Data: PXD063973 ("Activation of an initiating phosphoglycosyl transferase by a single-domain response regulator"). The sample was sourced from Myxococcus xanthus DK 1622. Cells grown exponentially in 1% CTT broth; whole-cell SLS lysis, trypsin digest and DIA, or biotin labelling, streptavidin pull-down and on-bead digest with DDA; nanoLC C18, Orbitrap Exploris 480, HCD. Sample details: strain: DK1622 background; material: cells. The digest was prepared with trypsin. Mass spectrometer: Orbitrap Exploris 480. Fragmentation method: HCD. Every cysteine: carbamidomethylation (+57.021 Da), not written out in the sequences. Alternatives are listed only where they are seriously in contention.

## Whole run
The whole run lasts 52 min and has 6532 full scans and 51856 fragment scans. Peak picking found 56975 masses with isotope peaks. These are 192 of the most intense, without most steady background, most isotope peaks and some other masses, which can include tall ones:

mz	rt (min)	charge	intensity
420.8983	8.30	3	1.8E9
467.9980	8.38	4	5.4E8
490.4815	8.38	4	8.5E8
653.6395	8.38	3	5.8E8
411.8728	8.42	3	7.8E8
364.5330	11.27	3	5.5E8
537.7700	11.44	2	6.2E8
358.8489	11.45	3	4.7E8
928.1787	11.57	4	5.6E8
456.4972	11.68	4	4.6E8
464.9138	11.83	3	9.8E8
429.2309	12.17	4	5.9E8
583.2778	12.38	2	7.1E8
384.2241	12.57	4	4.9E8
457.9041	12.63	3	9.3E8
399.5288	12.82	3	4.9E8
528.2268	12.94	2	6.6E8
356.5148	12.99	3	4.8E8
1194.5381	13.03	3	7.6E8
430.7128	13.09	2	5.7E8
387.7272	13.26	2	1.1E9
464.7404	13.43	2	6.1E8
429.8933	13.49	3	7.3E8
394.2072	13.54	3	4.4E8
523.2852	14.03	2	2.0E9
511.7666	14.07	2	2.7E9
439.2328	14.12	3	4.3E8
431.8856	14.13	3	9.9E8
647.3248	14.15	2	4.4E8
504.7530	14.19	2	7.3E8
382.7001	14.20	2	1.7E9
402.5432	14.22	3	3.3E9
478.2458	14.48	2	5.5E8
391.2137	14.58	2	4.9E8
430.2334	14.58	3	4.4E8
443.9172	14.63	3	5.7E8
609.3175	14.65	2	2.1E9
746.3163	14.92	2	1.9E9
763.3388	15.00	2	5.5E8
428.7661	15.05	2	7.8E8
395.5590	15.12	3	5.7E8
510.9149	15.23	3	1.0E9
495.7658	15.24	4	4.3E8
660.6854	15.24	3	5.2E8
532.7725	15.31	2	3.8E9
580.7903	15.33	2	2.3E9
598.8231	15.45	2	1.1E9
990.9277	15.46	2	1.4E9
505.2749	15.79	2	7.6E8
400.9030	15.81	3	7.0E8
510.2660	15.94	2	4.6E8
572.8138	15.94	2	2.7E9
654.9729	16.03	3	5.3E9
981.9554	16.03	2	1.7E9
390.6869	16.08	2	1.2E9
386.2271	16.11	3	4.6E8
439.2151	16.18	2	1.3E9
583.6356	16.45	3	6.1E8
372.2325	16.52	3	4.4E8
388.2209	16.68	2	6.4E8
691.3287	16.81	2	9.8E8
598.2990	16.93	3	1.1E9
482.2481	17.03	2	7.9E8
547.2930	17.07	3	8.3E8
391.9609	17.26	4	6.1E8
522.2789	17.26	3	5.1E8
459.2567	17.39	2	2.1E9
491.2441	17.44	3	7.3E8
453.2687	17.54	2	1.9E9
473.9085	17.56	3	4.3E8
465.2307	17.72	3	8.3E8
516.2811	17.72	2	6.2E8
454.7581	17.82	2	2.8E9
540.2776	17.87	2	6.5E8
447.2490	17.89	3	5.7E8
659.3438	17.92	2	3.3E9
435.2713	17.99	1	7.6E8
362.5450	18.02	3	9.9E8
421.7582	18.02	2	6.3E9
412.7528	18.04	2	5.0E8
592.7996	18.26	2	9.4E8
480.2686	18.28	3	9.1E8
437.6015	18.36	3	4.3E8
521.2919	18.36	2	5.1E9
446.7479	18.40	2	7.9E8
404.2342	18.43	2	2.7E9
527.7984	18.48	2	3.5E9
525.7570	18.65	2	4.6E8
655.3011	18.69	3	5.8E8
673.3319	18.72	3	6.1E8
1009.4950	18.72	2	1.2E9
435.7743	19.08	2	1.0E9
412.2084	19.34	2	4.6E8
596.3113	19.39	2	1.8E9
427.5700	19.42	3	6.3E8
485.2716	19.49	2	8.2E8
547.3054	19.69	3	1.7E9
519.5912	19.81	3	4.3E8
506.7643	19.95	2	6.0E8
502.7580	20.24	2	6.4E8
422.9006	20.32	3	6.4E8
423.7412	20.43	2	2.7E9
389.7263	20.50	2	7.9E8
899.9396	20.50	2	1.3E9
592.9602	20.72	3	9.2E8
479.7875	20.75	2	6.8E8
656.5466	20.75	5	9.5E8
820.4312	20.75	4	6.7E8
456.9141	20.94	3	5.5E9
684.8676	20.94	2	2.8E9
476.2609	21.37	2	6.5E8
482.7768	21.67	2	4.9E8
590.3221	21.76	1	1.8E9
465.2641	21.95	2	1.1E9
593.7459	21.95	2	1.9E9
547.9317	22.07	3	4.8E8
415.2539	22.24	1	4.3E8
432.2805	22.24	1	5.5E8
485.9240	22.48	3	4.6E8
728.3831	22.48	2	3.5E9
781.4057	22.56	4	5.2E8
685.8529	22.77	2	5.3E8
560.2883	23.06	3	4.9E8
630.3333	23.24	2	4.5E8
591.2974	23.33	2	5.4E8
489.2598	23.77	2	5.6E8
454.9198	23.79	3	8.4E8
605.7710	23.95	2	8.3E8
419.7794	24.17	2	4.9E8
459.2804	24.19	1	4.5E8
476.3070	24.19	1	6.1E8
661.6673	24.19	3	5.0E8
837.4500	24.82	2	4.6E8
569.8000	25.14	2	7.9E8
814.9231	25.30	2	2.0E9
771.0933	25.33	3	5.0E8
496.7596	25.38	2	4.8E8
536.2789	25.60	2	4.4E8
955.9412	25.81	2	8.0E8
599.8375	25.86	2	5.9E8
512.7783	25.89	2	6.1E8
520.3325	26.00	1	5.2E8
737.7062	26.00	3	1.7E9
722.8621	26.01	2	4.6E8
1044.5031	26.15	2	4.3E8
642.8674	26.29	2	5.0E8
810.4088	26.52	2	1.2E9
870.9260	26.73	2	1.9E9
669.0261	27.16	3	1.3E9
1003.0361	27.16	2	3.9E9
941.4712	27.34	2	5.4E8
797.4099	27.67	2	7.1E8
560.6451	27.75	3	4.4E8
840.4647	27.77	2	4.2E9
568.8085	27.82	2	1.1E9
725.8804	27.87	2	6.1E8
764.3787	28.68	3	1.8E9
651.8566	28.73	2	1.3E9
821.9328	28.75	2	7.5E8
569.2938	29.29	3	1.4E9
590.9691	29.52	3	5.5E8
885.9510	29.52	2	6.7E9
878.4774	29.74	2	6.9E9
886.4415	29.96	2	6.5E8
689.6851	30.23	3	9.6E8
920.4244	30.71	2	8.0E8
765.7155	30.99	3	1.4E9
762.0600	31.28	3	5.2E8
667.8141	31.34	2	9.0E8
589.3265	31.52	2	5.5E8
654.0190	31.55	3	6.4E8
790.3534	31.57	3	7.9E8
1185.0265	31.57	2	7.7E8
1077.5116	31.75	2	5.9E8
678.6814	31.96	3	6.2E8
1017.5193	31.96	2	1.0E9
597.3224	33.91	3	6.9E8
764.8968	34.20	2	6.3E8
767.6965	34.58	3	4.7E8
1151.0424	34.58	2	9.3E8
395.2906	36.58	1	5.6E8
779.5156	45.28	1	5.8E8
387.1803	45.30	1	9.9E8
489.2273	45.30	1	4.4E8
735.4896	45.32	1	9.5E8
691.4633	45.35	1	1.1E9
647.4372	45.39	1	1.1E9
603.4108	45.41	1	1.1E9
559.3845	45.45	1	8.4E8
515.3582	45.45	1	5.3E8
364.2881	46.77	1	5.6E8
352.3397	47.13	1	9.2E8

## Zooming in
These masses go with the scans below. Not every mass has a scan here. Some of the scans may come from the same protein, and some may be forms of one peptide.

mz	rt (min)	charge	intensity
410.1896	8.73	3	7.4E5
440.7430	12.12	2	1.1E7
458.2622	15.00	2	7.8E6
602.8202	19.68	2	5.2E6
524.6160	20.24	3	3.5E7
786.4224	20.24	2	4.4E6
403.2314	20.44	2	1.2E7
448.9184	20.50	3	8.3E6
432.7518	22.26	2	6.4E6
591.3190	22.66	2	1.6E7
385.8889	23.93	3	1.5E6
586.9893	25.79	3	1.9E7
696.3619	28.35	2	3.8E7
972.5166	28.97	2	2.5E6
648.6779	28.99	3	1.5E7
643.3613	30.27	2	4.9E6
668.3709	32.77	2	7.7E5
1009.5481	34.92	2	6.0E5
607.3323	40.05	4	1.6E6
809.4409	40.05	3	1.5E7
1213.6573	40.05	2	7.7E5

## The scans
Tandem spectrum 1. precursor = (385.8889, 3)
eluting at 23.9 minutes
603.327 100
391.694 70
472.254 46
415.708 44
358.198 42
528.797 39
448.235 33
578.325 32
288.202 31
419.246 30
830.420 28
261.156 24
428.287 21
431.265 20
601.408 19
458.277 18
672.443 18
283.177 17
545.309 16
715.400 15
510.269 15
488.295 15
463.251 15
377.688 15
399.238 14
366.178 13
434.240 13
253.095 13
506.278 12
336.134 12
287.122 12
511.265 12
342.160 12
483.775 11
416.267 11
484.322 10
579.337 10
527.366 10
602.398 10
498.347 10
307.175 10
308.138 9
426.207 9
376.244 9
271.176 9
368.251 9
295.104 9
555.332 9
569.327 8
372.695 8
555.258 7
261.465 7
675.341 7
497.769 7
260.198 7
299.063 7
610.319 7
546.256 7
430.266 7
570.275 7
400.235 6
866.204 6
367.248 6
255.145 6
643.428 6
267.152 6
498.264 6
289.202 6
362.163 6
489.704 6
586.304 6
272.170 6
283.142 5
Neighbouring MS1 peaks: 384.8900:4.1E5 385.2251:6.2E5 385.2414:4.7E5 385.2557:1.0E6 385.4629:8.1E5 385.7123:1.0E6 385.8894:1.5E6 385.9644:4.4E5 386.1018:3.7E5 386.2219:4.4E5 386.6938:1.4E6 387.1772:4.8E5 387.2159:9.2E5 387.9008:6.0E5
Candidate: VLLDHFGIGGK (99%)
Fragment matches:
261.156 → y3
431.265 → y5
715.400 → y7
358.198 → y7²⁺
830.420 → y8
415.708 → y8²⁺
472.254 → y9²⁺
528.797 → y10²⁺
578.325 → b5
463.251 → y9-H2O²⁺
342.160 → int(HFG)
366.178 → int(LDH)

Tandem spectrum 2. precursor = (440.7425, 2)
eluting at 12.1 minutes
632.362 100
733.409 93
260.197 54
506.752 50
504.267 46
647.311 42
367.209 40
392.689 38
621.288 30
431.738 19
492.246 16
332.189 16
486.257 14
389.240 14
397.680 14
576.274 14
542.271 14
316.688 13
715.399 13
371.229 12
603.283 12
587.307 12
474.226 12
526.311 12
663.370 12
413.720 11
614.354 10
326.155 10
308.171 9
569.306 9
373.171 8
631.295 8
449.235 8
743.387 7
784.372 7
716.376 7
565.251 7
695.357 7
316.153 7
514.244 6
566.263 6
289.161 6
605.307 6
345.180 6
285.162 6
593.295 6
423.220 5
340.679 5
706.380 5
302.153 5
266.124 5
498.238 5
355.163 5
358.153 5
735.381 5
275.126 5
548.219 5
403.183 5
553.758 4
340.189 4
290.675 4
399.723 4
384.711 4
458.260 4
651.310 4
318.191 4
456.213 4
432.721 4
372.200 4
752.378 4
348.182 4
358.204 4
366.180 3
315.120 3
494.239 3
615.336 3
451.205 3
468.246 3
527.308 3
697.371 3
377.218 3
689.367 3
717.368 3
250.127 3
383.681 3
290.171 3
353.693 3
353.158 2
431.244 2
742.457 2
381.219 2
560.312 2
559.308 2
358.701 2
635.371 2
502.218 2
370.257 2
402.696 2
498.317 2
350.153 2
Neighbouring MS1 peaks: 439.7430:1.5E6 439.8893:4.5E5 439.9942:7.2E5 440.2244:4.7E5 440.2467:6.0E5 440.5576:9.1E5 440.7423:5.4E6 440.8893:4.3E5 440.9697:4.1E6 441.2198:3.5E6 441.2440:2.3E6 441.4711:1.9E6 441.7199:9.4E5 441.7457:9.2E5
Candidate: FTKDELK (98%)
Fragment matches:
260.197 → y2
389.240 → y3
504.267 → y4
632.362 → y5
316.688 → y5²⁺
733.409 → y6
367.209 → y6²⁺
377.218 → b3
492.246 → b4
621.288 → b5
371.229 → y3-H2O
486.257 → y4-H2O
614.354 → y5-H2O
615.336 → y5-NH3
308.171 → y5-NH3²⁺
715.399 → y6-H2O
716.376 → y6-NH3
358.204 → y6-H2O²⁺
603.283 → b5-H2O
593.295 → a5
431.738 → parent-H2O²⁺
345.180 → int(TKD)
355.163 → int(KDE-H2O)
373.171 → int(KDE)

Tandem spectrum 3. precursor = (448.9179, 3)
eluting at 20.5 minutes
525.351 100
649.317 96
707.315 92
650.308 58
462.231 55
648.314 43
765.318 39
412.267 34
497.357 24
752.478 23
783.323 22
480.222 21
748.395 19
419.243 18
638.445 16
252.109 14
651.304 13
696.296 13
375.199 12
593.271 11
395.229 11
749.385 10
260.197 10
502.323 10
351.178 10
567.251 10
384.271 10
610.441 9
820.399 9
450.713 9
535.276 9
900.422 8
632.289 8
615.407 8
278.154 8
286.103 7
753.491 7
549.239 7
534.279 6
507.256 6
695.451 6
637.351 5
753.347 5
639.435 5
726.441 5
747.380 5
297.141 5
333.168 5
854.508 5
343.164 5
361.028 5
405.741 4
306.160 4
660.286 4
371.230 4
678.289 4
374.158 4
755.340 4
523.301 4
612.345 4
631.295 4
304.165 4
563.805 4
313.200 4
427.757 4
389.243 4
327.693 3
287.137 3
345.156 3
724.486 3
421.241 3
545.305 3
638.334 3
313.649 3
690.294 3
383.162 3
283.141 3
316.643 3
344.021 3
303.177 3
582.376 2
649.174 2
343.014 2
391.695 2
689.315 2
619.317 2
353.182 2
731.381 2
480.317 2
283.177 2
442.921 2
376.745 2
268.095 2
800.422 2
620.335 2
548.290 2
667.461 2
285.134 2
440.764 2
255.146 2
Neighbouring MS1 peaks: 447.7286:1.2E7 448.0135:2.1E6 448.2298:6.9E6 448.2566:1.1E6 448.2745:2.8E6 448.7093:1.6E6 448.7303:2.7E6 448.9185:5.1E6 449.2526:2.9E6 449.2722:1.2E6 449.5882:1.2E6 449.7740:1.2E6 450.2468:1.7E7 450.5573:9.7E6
Candidate: RVGVLLGGMSAER (99%)
Fragment matches:
304.165 → y2
375.199 → y3
462.231 → y4
593.271 → y5
297.141 → y5²⁺
707.315 → y7
820.399 → y8
313.200 → b3
412.267 → b4
525.351 → b5
695.451 → b7
752.478 → b8
376.745 → b8²⁺
287.137 → y2-NH3
632.289 → y6-H2O
316.643 → y6-H2O²⁺
690.294 → y7-NH3
345.156 → y7-H2O²⁺
384.271 → a4
497.357 → a5
667.461 → a7
724.486 → a8

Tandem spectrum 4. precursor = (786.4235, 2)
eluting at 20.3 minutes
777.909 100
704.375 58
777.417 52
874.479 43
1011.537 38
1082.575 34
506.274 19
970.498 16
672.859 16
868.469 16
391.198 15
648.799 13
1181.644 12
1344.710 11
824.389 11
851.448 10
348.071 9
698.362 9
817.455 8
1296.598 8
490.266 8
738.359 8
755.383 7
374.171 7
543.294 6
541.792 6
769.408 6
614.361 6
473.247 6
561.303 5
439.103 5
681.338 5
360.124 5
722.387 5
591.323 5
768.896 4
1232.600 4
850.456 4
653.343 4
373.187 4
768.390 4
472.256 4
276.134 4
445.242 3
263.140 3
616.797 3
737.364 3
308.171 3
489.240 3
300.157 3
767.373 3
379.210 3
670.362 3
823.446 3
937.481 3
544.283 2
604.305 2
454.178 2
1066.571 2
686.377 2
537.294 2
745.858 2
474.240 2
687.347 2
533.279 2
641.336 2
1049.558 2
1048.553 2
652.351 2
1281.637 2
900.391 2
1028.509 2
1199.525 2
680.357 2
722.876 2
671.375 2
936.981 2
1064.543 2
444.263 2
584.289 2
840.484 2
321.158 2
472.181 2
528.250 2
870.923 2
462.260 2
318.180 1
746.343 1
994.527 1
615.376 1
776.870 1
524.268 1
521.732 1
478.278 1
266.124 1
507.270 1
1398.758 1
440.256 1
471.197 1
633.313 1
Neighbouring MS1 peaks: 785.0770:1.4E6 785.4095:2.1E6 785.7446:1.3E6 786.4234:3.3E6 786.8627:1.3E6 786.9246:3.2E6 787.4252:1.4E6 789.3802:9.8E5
Candidate: QVYVAHGIPTPAYR (99%)
Fragment matches:
506.274 → y4
704.375 → y6
817.455 → y7
874.479 → y8
1011.537 → y9
1082.575 → y10
541.792 → y10²⁺
1181.644 → y11
591.323 → y11²⁺
1344.710 → y12
672.859 → y12²⁺
722.387 → y13²⁺
391.198 → b3
490.266 → b4
561.303 → b5
698.362 → b6
755.383 → b7
868.469 → b8
1066.571 → b10
321.158 → y2-NH3
687.347 → y6-NH3
533.279 → y10-NH3²⁺
373.187 → b3-H2O
374.171 → b3-NH3
472.256 → b4-H2O
543.294 → b5-H2O
544.283 → b5-NH3
680.357 → b6-H2O
681.338 → b6-NH3
738.359 → b7-NH3
850.456 → b8-H2O
851.448 → b8-NH3
1048.553 → b10-H2O
777.417 → parent-H2O²⁺
777.909 → parent-NH3²⁺
263.140 → int(VY)
266.124 → int(AHG)
308.171 → int(VAH)
379.210 → int(AHGI)
1049.558 → b10-H2O isotope

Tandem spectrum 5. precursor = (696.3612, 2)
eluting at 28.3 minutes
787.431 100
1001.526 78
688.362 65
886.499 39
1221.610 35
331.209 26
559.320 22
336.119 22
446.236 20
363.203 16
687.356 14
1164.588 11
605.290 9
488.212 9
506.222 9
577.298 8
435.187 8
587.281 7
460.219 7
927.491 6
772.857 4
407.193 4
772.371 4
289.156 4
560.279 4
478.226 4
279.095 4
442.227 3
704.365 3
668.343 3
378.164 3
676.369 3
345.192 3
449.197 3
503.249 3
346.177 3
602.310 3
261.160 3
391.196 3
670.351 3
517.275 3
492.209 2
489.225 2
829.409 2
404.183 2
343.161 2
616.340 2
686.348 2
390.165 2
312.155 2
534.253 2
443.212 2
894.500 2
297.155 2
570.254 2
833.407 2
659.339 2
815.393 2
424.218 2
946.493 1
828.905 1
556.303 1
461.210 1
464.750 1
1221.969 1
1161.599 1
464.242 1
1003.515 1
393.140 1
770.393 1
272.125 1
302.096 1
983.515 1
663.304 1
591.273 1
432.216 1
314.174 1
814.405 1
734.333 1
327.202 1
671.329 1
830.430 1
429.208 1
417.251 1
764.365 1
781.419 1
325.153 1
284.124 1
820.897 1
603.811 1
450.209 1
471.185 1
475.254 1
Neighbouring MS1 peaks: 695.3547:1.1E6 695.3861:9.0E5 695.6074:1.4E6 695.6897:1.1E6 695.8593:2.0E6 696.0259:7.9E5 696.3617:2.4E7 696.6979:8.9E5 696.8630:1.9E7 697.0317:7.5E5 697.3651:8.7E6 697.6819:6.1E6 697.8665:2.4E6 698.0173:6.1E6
Candidate: GLGYDVVEIDVGR (99%)
Fragment matches:
331.209 → y3
446.236 → y4
559.320 → y5
688.362 → y6
787.431 → y7
886.499 → y8
1001.526 → y9
1164.588 → y10
1221.610 → y11
391.196 → b4
506.222 → b5
605.290 → b6
704.365 → b7
833.407 → b8
946.493 → b9
429.208 → y4-NH3
670.351 → y6-H2O
671.329 → y6-NH3
983.515 → y9-H2O
659.339 → y12-NH3²⁺
488.212 → b5-H2O
587.281 → b6-H2O
686.348 → b7-H2O
815.393 → b8-H2O
363.203 → a4
478.226 → a5
577.298 → a6
676.369 → a7
687.356 → parent-H2O²⁺
272.125 → int(DVG)
279.095 → int(YD)
336.119 → int(GYD)
378.164 → int(YDV)
435.187 → int(GYDV)
443.212 → int(DVVE)

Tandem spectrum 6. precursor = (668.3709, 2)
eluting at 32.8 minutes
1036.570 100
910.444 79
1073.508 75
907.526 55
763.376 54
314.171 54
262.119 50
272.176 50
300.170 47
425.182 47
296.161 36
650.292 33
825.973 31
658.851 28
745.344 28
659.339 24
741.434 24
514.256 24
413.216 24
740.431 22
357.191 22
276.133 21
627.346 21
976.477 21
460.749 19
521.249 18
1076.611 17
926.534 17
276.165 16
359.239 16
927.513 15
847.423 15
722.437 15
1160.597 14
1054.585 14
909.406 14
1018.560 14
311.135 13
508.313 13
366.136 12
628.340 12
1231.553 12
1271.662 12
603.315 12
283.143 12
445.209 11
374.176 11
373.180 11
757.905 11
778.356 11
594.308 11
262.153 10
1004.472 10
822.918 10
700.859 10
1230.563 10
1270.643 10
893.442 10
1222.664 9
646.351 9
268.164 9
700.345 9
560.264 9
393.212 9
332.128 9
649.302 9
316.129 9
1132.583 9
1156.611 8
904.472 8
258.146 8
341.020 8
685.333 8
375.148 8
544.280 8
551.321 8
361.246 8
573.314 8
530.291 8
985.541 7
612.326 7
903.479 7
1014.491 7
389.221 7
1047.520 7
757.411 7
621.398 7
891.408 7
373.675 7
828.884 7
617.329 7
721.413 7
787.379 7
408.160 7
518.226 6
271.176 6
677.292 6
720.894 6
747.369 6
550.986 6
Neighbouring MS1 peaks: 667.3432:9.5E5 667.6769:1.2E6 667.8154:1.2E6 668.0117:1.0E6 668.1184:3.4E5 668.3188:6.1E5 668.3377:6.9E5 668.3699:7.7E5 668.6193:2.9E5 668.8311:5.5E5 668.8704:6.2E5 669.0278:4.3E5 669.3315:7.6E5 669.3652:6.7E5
Candidate: LWEGQTLFTLK (99%)
Fragment matches:
361.246 → y3
508.313 → y4
621.398 → y5
722.437 → y6
907.526 → y8
1036.570 → y9
300.170 → b2
1018.560 → y9-H2O
603.315 → y10-NH3²⁺
272.176 → a2
Likely also present: NFYFLEMNTR, 2+, precursor 667.81. Ions: b2 262.119, y2 276.165, b3 425.182, y4 521.249, y5 650.292, b5 685.333, y6 763.376, y7 910.444, y8 1073.508

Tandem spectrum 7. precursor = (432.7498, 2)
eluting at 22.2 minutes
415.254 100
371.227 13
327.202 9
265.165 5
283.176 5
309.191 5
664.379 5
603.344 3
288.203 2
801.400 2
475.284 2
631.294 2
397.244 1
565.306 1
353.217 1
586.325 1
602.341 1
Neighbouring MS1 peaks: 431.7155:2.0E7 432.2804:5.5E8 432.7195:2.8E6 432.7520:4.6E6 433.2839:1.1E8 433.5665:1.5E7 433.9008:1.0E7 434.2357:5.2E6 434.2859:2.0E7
Candidate: no reliable match

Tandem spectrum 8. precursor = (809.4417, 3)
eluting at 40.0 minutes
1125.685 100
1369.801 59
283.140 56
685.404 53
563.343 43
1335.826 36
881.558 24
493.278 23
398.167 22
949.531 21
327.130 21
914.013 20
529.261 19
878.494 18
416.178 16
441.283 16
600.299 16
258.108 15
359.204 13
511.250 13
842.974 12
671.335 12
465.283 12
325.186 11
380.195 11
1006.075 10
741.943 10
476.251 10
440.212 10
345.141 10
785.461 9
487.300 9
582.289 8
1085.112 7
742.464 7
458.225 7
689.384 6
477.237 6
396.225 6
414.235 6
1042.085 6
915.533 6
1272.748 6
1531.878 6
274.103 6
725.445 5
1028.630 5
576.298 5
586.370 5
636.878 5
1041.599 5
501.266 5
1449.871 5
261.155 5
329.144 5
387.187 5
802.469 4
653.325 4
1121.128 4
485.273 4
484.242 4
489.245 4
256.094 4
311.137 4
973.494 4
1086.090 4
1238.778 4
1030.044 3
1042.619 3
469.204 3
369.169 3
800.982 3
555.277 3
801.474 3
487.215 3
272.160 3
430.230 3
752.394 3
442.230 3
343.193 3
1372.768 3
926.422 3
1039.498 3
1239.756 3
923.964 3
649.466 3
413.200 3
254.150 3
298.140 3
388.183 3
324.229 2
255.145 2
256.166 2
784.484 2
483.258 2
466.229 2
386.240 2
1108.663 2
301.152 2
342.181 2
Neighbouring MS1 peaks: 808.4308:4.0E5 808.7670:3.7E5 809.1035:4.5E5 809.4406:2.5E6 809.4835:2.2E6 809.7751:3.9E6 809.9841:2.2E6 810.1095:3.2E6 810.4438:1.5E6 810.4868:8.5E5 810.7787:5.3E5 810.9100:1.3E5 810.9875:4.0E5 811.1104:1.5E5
Candidate: DAASALAAADSLPFPFPVVVKPSR (99%)
Fragment matches:
359.204 → y3
487.300 → y4
586.370 → y5
881.558 → y8
441.283 → y8²⁺
1028.630 → y9
1125.685 → y10
563.343 → y10²⁺
1272.748 → y11
636.878 → y11²⁺
1369.801 → y12
685.404 → y12²⁺
741.943 → y13²⁺
785.461 → y14²⁺
842.974 → y15²⁺
878.494 → y16²⁺
914.013 → y17²⁺
949.531 → y18²⁺
1006.075 → y19²⁺
1041.599 → y20²⁺
1085.112 → y21²⁺
258.108 → b3
345.141 → b4
416.178 → b5
529.261 → b6
600.299 → b7
671.335 → b8
342.181 → y3-NH3
1108.663 → y10-NH3
327.130 → b4-H2O
398.167 → b5-H2O
511.250 → b6-H2O
582.289 → b7-H2O
653.325 → b8-H2O
926.422 → b11-H2O
1039.498 → b12-H2O
388.183 → a5
501.266 → a6
254.150 → int(SAL-H2O)
256.094 → int(ADS-H2O)
256.166 → int(ALA)
272.160 → int(SAL)
274.103 → int(ADS)
301.152 → int(AASA)
329.144 → int(AAAD)
387.187 → int(ADSL)

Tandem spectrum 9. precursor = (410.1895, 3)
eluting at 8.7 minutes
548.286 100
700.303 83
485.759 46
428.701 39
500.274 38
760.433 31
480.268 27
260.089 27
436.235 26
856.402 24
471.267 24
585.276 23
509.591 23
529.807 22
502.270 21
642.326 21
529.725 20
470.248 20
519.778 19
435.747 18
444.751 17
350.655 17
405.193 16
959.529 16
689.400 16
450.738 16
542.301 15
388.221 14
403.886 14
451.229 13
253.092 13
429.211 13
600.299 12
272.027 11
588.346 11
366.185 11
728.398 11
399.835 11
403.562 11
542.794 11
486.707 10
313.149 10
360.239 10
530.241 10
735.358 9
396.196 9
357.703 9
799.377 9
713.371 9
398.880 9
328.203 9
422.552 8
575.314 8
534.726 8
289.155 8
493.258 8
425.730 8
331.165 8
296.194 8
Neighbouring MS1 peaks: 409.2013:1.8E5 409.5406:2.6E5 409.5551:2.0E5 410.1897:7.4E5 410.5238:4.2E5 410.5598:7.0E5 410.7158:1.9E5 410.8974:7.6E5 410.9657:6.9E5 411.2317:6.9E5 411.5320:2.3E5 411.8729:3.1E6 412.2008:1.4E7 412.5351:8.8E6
Candidate: GLSDGVDDSHAR (99%)
Fragment matches:
470.248 → y4
585.276 → y5
700.303 → y6
350.655 → y6²⁺
799.377 → y7
856.402 → y8
428.701 → y8²⁺
529.725 → y10²⁺
366.185 → y3-NH3
260.089 → int(SDG)

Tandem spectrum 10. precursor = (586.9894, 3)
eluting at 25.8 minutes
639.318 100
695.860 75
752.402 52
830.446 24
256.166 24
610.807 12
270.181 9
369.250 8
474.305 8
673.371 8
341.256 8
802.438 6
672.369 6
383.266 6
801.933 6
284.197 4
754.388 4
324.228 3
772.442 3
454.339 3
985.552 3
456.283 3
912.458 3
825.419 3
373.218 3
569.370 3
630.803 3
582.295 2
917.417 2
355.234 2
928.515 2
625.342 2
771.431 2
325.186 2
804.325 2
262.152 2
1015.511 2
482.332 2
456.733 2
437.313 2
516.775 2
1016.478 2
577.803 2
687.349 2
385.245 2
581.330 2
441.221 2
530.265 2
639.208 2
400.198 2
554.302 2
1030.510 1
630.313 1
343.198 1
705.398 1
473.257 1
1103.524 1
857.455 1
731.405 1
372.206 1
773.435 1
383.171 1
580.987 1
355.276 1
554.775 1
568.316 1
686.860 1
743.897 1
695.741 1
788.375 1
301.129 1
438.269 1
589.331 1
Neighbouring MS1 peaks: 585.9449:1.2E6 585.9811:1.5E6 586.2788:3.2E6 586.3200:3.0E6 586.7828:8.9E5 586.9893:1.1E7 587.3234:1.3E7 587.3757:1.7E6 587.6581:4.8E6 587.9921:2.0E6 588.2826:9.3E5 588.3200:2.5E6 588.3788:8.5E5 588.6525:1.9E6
Candidate: VGVLLGGMSAERDVSLR (99%)
Fragment matches:
474.305 → y4
589.331 → y5
373.218 → y6²⁺
473.257 → y8²⁺
516.775 → y9²⁺
582.295 → y10²⁺
610.807 → y11²⁺
639.318 → y12²⁺
695.860 → y13²⁺
752.402 → y14²⁺
801.933 → y15²⁺
830.446 → y16²⁺
256.166 → b3
369.250 → b4
482.332 → b5
857.455 → y7-NH3
1015.511 → y9-NH3
630.313 → y12-H2O²⁺
630.803 → y12-NH3²⁺
686.860 → y13-H2O²⁺
687.349 → y13-NH3²⁺
341.256 → a4
454.339 → a5
580.987 → parent-H2O³⁺
270.181 → int(GVL)
284.197 → int(LLG)
383.266 → int(GVLL)
802.438 → y15²⁺ isotope

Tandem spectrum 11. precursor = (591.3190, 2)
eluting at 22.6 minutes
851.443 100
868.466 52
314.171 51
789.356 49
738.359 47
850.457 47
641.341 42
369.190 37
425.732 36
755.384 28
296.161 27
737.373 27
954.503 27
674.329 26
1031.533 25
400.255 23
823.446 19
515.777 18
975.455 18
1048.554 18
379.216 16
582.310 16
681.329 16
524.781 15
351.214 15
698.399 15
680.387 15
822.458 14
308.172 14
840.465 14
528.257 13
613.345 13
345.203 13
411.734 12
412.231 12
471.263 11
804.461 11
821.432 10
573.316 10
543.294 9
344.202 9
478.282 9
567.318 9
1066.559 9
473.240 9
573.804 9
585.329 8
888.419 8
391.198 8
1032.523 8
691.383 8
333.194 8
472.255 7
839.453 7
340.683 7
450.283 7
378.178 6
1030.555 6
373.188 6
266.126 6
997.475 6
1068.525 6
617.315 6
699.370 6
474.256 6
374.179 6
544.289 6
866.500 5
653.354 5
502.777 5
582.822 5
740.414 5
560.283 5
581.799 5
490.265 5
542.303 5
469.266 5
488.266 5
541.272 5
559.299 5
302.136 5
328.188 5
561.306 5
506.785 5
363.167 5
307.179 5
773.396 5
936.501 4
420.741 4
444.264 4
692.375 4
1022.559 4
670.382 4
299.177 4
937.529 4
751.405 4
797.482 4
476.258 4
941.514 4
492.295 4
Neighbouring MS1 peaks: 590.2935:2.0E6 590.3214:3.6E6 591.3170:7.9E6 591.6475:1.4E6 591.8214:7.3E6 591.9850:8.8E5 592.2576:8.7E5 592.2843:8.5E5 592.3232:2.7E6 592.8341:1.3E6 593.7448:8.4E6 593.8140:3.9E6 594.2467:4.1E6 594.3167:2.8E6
Relative to scan 4, this peptide measures about 390.21 Da lighter. The peaks in common include that scan's b3, b4, b5, b7, b8 and b10. Shifted by that mass: scan 4's y6 to 314.171 (y3 here), y10 to 692.375 (y7 here), y12 to 954.503 (y9 here).
Candidate: QVYVAHGIPTP (99%)
Fragment matches:
314.171 → y3
692.375 → y7
954.503 → y9
391.198 → b3
490.265 → b4
561.306 → b5
755.384 → b7
868.466 → b8
1066.559 → b10
296.161 → y3-H2O
936.501 → y9-H2O
373.188 → b3-H2O
472.255 → b4-H2O
473.240 → b4-NH3
543.294 → b5-H2O
681.329 → b6-NH3
340.683 → b6-H2O²⁺
737.373 → b7-H2O
738.359 → b7-NH3
369.190 → b7-H2O²⁺
850.457 → b8-H2O
851.443 → b8-NH3
425.732 → b8-H2O²⁺
474.256 → b9-H2O²⁺
1048.554 → b10-H2O
524.781 → b10-H2O²⁺
582.310 → parent-H2O²⁺
266.126 → int(AHG)
308.172 → int(VAH)

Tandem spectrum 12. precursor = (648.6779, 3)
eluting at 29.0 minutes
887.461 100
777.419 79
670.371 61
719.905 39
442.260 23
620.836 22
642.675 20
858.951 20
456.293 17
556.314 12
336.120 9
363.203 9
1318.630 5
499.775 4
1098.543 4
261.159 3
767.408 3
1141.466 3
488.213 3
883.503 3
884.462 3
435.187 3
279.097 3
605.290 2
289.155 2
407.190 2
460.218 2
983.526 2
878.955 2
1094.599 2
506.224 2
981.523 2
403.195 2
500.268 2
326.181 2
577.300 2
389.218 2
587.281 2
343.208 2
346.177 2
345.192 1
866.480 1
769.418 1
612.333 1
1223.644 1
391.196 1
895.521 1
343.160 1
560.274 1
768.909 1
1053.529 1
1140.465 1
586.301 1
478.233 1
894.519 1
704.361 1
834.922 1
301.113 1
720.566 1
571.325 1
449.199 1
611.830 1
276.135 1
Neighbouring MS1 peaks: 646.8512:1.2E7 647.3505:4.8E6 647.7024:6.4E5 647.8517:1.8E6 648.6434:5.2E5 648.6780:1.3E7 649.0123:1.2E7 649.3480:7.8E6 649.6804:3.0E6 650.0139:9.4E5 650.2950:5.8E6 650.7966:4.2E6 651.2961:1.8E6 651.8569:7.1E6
Compared with scan 5, this peptide measures about 552.30 Da heavier. Shared peaks include scan 5's b4, b5, b6 and b7. Moved by the same mass: scan 5's y3 to 883.503 (y8 here).
Candidate: GLGYDVVEIDVGRDLPAR (99%)
Fragment matches:
343.208 → y3
456.293 → y4
571.325 → y5
883.503 → y8
442.260 → y8²⁺
499.775 → y9²⁺
556.314 → y10²⁺
620.836 → y11²⁺
670.371 → y12²⁺
719.905 → y13²⁺
777.419 → y14²⁺
858.951 → y15²⁺
887.461 → y16²⁺
391.196 → b4
506.224 → b5
605.290 → b6
704.361 → b7
326.181 → y3-NH3
767.408 → y7-NH3
866.480 → y8-NH3
1094.599 → y10-NH3
1223.644 → y11-NH3
611.830 → y11-H2O²⁺
768.909 → y14-NH3²⁺
878.955 → y16-NH3²⁺
488.213 → b5-H2O
587.281 → b6-H2O
363.203 → a4
478.233 → a5
577.300 → a6
642.675 → parent-H2O³⁺
279.097 → int(YD)
336.120 → int(GYD)
435.187 → int(GYDV)
612.333 → y11-H2O²⁺ isotope

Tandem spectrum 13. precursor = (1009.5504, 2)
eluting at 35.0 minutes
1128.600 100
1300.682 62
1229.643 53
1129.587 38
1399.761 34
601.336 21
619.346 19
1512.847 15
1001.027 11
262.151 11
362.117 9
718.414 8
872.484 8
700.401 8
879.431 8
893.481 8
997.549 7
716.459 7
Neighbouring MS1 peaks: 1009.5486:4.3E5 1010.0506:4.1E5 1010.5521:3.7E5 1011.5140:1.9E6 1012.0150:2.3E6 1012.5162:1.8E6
Candidate: AGTLYLVATPIGNLGDVTSR (90%)
Fragment matches:
262.151 → y2
1128.600 → y11
1229.643 → y12
1300.682 → y13
1399.761 → y14
1512.847 → y15
619.346 → b6
718.414 → b7
601.336 → b6-H2O
700.401 → b7-H2O
872.484 → b9-H2O
1001.027 → parent-NH3²⁺

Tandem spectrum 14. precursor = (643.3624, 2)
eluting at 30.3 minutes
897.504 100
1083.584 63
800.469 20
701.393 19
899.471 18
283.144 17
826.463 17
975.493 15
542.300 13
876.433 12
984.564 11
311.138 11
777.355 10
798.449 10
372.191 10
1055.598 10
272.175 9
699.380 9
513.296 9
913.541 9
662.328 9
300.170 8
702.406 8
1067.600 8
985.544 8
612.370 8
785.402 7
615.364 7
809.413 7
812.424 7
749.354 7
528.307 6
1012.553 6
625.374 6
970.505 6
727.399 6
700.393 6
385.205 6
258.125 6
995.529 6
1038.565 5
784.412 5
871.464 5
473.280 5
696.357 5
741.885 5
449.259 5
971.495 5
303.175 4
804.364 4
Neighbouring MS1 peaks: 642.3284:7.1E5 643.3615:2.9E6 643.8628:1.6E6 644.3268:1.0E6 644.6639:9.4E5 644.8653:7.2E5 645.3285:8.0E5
Candidate: LAAEKVDVAWLA (99%)
Fragment matches:
385.205 → b4
513.296 → b5
612.370 → b6
727.399 → b7
826.463 → b8
897.504 → b9
449.259 → b9²⁺
1083.584 → b10
542.300 → b10²⁺
1012.553 → y9-H2O
258.125 → int(AW)
272.175 → int(WL-CO)
300.170 → int(WL)

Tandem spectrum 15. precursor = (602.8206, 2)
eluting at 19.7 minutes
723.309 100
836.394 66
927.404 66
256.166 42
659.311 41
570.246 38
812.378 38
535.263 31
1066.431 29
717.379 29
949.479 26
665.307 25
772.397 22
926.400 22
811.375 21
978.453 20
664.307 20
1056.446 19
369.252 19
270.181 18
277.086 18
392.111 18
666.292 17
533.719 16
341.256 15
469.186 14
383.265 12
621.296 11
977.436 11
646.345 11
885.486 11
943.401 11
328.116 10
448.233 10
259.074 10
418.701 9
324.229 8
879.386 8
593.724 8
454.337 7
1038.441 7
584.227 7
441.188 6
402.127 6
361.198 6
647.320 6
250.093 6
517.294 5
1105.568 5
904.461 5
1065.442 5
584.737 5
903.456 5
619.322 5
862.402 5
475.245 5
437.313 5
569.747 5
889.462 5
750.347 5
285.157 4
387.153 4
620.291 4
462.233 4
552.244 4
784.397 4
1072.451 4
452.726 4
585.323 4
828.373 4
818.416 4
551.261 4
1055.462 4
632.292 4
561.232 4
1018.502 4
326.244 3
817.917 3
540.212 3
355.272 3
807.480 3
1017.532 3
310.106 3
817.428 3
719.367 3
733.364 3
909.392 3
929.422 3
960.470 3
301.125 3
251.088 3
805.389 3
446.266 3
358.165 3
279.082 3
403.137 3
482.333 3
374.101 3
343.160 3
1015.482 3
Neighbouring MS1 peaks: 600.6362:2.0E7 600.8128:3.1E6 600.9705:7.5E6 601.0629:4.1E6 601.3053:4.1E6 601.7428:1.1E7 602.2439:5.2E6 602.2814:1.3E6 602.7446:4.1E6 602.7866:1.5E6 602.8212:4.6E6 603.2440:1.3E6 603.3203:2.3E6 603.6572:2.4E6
Relative to scan 10, this peptide measures about 554.32 Da lighter. Shared peaks include that scan's b3, b4 and b5. Moved by the same mass, divided by the ion's charge: that scan's y13²⁺ to 418.701 (y8²⁺ here), y14²⁺ to 475.245 (y9²⁺ here).
Candidate: VGVLLGGM(ox)SAER (99%)
Fragment matches:
462.233 → y4
666.292 → y6
723.309 → y7
836.394 → y8
418.701 → y8²⁺
949.479 → y9
475.245 → y9²⁺
1105.568 → y11
256.166 → b3
369.252 → b4
482.333 → b5
659.311 → y7-CH4SO
772.397 → y8-CH4SO
885.486 → y9-CH4SO
341.256 → a4
454.337 → a5
270.181 → int(GVL)
326.244 → int(VLL)
383.265 → int(GVLL)
Likely also present: M(ox)EDFESSWR, 2+, precursor 601.74. Ions: b2 277.086, y2 361.198, b3 392.111, y3 448.233, y4 535.263, y5 664.307, y6 811.375, y7 926.400

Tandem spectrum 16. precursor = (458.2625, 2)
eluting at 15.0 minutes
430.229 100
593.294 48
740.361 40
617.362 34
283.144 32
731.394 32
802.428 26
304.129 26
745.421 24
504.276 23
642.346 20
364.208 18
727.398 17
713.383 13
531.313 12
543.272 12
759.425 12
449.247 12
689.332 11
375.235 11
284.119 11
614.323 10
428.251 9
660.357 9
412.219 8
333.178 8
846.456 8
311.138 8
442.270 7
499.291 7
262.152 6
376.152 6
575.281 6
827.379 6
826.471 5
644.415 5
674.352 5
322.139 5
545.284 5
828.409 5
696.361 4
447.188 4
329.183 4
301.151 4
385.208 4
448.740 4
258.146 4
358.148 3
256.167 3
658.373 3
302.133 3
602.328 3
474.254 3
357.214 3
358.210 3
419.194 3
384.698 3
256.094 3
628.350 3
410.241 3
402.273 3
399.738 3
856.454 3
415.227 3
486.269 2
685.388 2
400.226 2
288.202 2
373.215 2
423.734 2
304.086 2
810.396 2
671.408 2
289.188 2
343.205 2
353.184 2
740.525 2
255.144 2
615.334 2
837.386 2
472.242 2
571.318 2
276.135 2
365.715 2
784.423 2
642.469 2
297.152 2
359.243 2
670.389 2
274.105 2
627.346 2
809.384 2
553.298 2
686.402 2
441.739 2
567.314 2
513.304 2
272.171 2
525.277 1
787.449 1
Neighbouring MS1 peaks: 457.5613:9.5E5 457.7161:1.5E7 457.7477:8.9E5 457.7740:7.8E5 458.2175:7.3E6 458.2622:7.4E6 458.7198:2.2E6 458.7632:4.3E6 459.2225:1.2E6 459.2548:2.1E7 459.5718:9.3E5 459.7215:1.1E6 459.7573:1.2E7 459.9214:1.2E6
Against scan 14, the neutral mass is about 370.20 Da lighter. The peaks in common include scan 14's b4, b5, b7 and b8.
Candidate: LAAEKVDVA (99%)
Fragment matches:
531.313 → y5
660.357 → y6
731.394 → y7
802.428 → y8
256.167 → b3
385.208 → b4
513.304 → b5
727.398 → b7
364.208 → b7²⁺
826.471 → b8
642.346 → y6-H2O
713.383 → y7-H2O
784.423 → y8-H2O
357.214 → a4
329.183 → int(AEK)
428.251 → int(AEKV)
472.242 → int(EKVD)

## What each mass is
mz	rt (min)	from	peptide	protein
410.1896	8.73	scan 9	GLSDGVDDSHAR	Exodeoxyribonuclease III (A0AAE6G365)
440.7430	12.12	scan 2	FTKDELK	ddl
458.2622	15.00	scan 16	LAAEKVDVA	ddl
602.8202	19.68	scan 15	VGVLLGGM(ox)SAER	ddl
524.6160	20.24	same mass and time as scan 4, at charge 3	QVYVAHGIPTPAYR	ddl
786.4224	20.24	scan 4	QVYVAHGIPTPAYR	ddl
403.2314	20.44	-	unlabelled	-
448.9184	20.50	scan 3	RVGVLLGGMSAER	ddl
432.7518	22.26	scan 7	unlabelled	-
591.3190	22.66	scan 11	QVYVAHGIPTP	ddl
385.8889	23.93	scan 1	VLLDHFGIGGK	rsmI
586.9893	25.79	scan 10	VGVLLGGMSAERDVSLR	ddl
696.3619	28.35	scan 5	GLGYDVVEIDVGR	ddl
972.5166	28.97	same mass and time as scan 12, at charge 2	GLGYDVVEIDVGRDLPAR	ddl
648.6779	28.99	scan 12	GLGYDVVEIDVGRDLPAR	ddl
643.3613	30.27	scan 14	LAAEKVDVAWLA	ddl
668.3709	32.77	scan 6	LWEGQTLFTLK	Exodeoxyribonuclease III (A0AAE6G365)
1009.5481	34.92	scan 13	AGTLYLVATPIGNLGDVTSR	rsmI
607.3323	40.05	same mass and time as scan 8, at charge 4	DAASALAAADSLPFPFPVVVKPSR	ddl
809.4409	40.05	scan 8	DAASALAAADSLPFPFPVVVKPSR	ddl
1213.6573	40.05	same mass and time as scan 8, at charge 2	DAASALAAADSLPFPFPVVVKPSR	ddl

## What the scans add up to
- Scans 1 and 13: 2 peptides of Ribosomal RNA small subunit methyltransferase I (rsmI, Q1D6H8). These scans cover residues 2-21 and 42-52 of its 276 residues.
- Scans 2, 3, 4, 5, 8, 10, 11, 12, 14, 15 and 16: 11 peptides of D-alanine--D-alanine ligase (ddl, Q1D0T3). These scans cover residues 8-14, 17-34, 45-74, 115-128 and 132-155 of its 318 residues.
- Scans 6 and 9: 2 peptides of Exodeoxyribonuclease III (BHS09_25950, A0AAE6G365). These scans cover residues 79-90 and 161-171 of its 256 residues.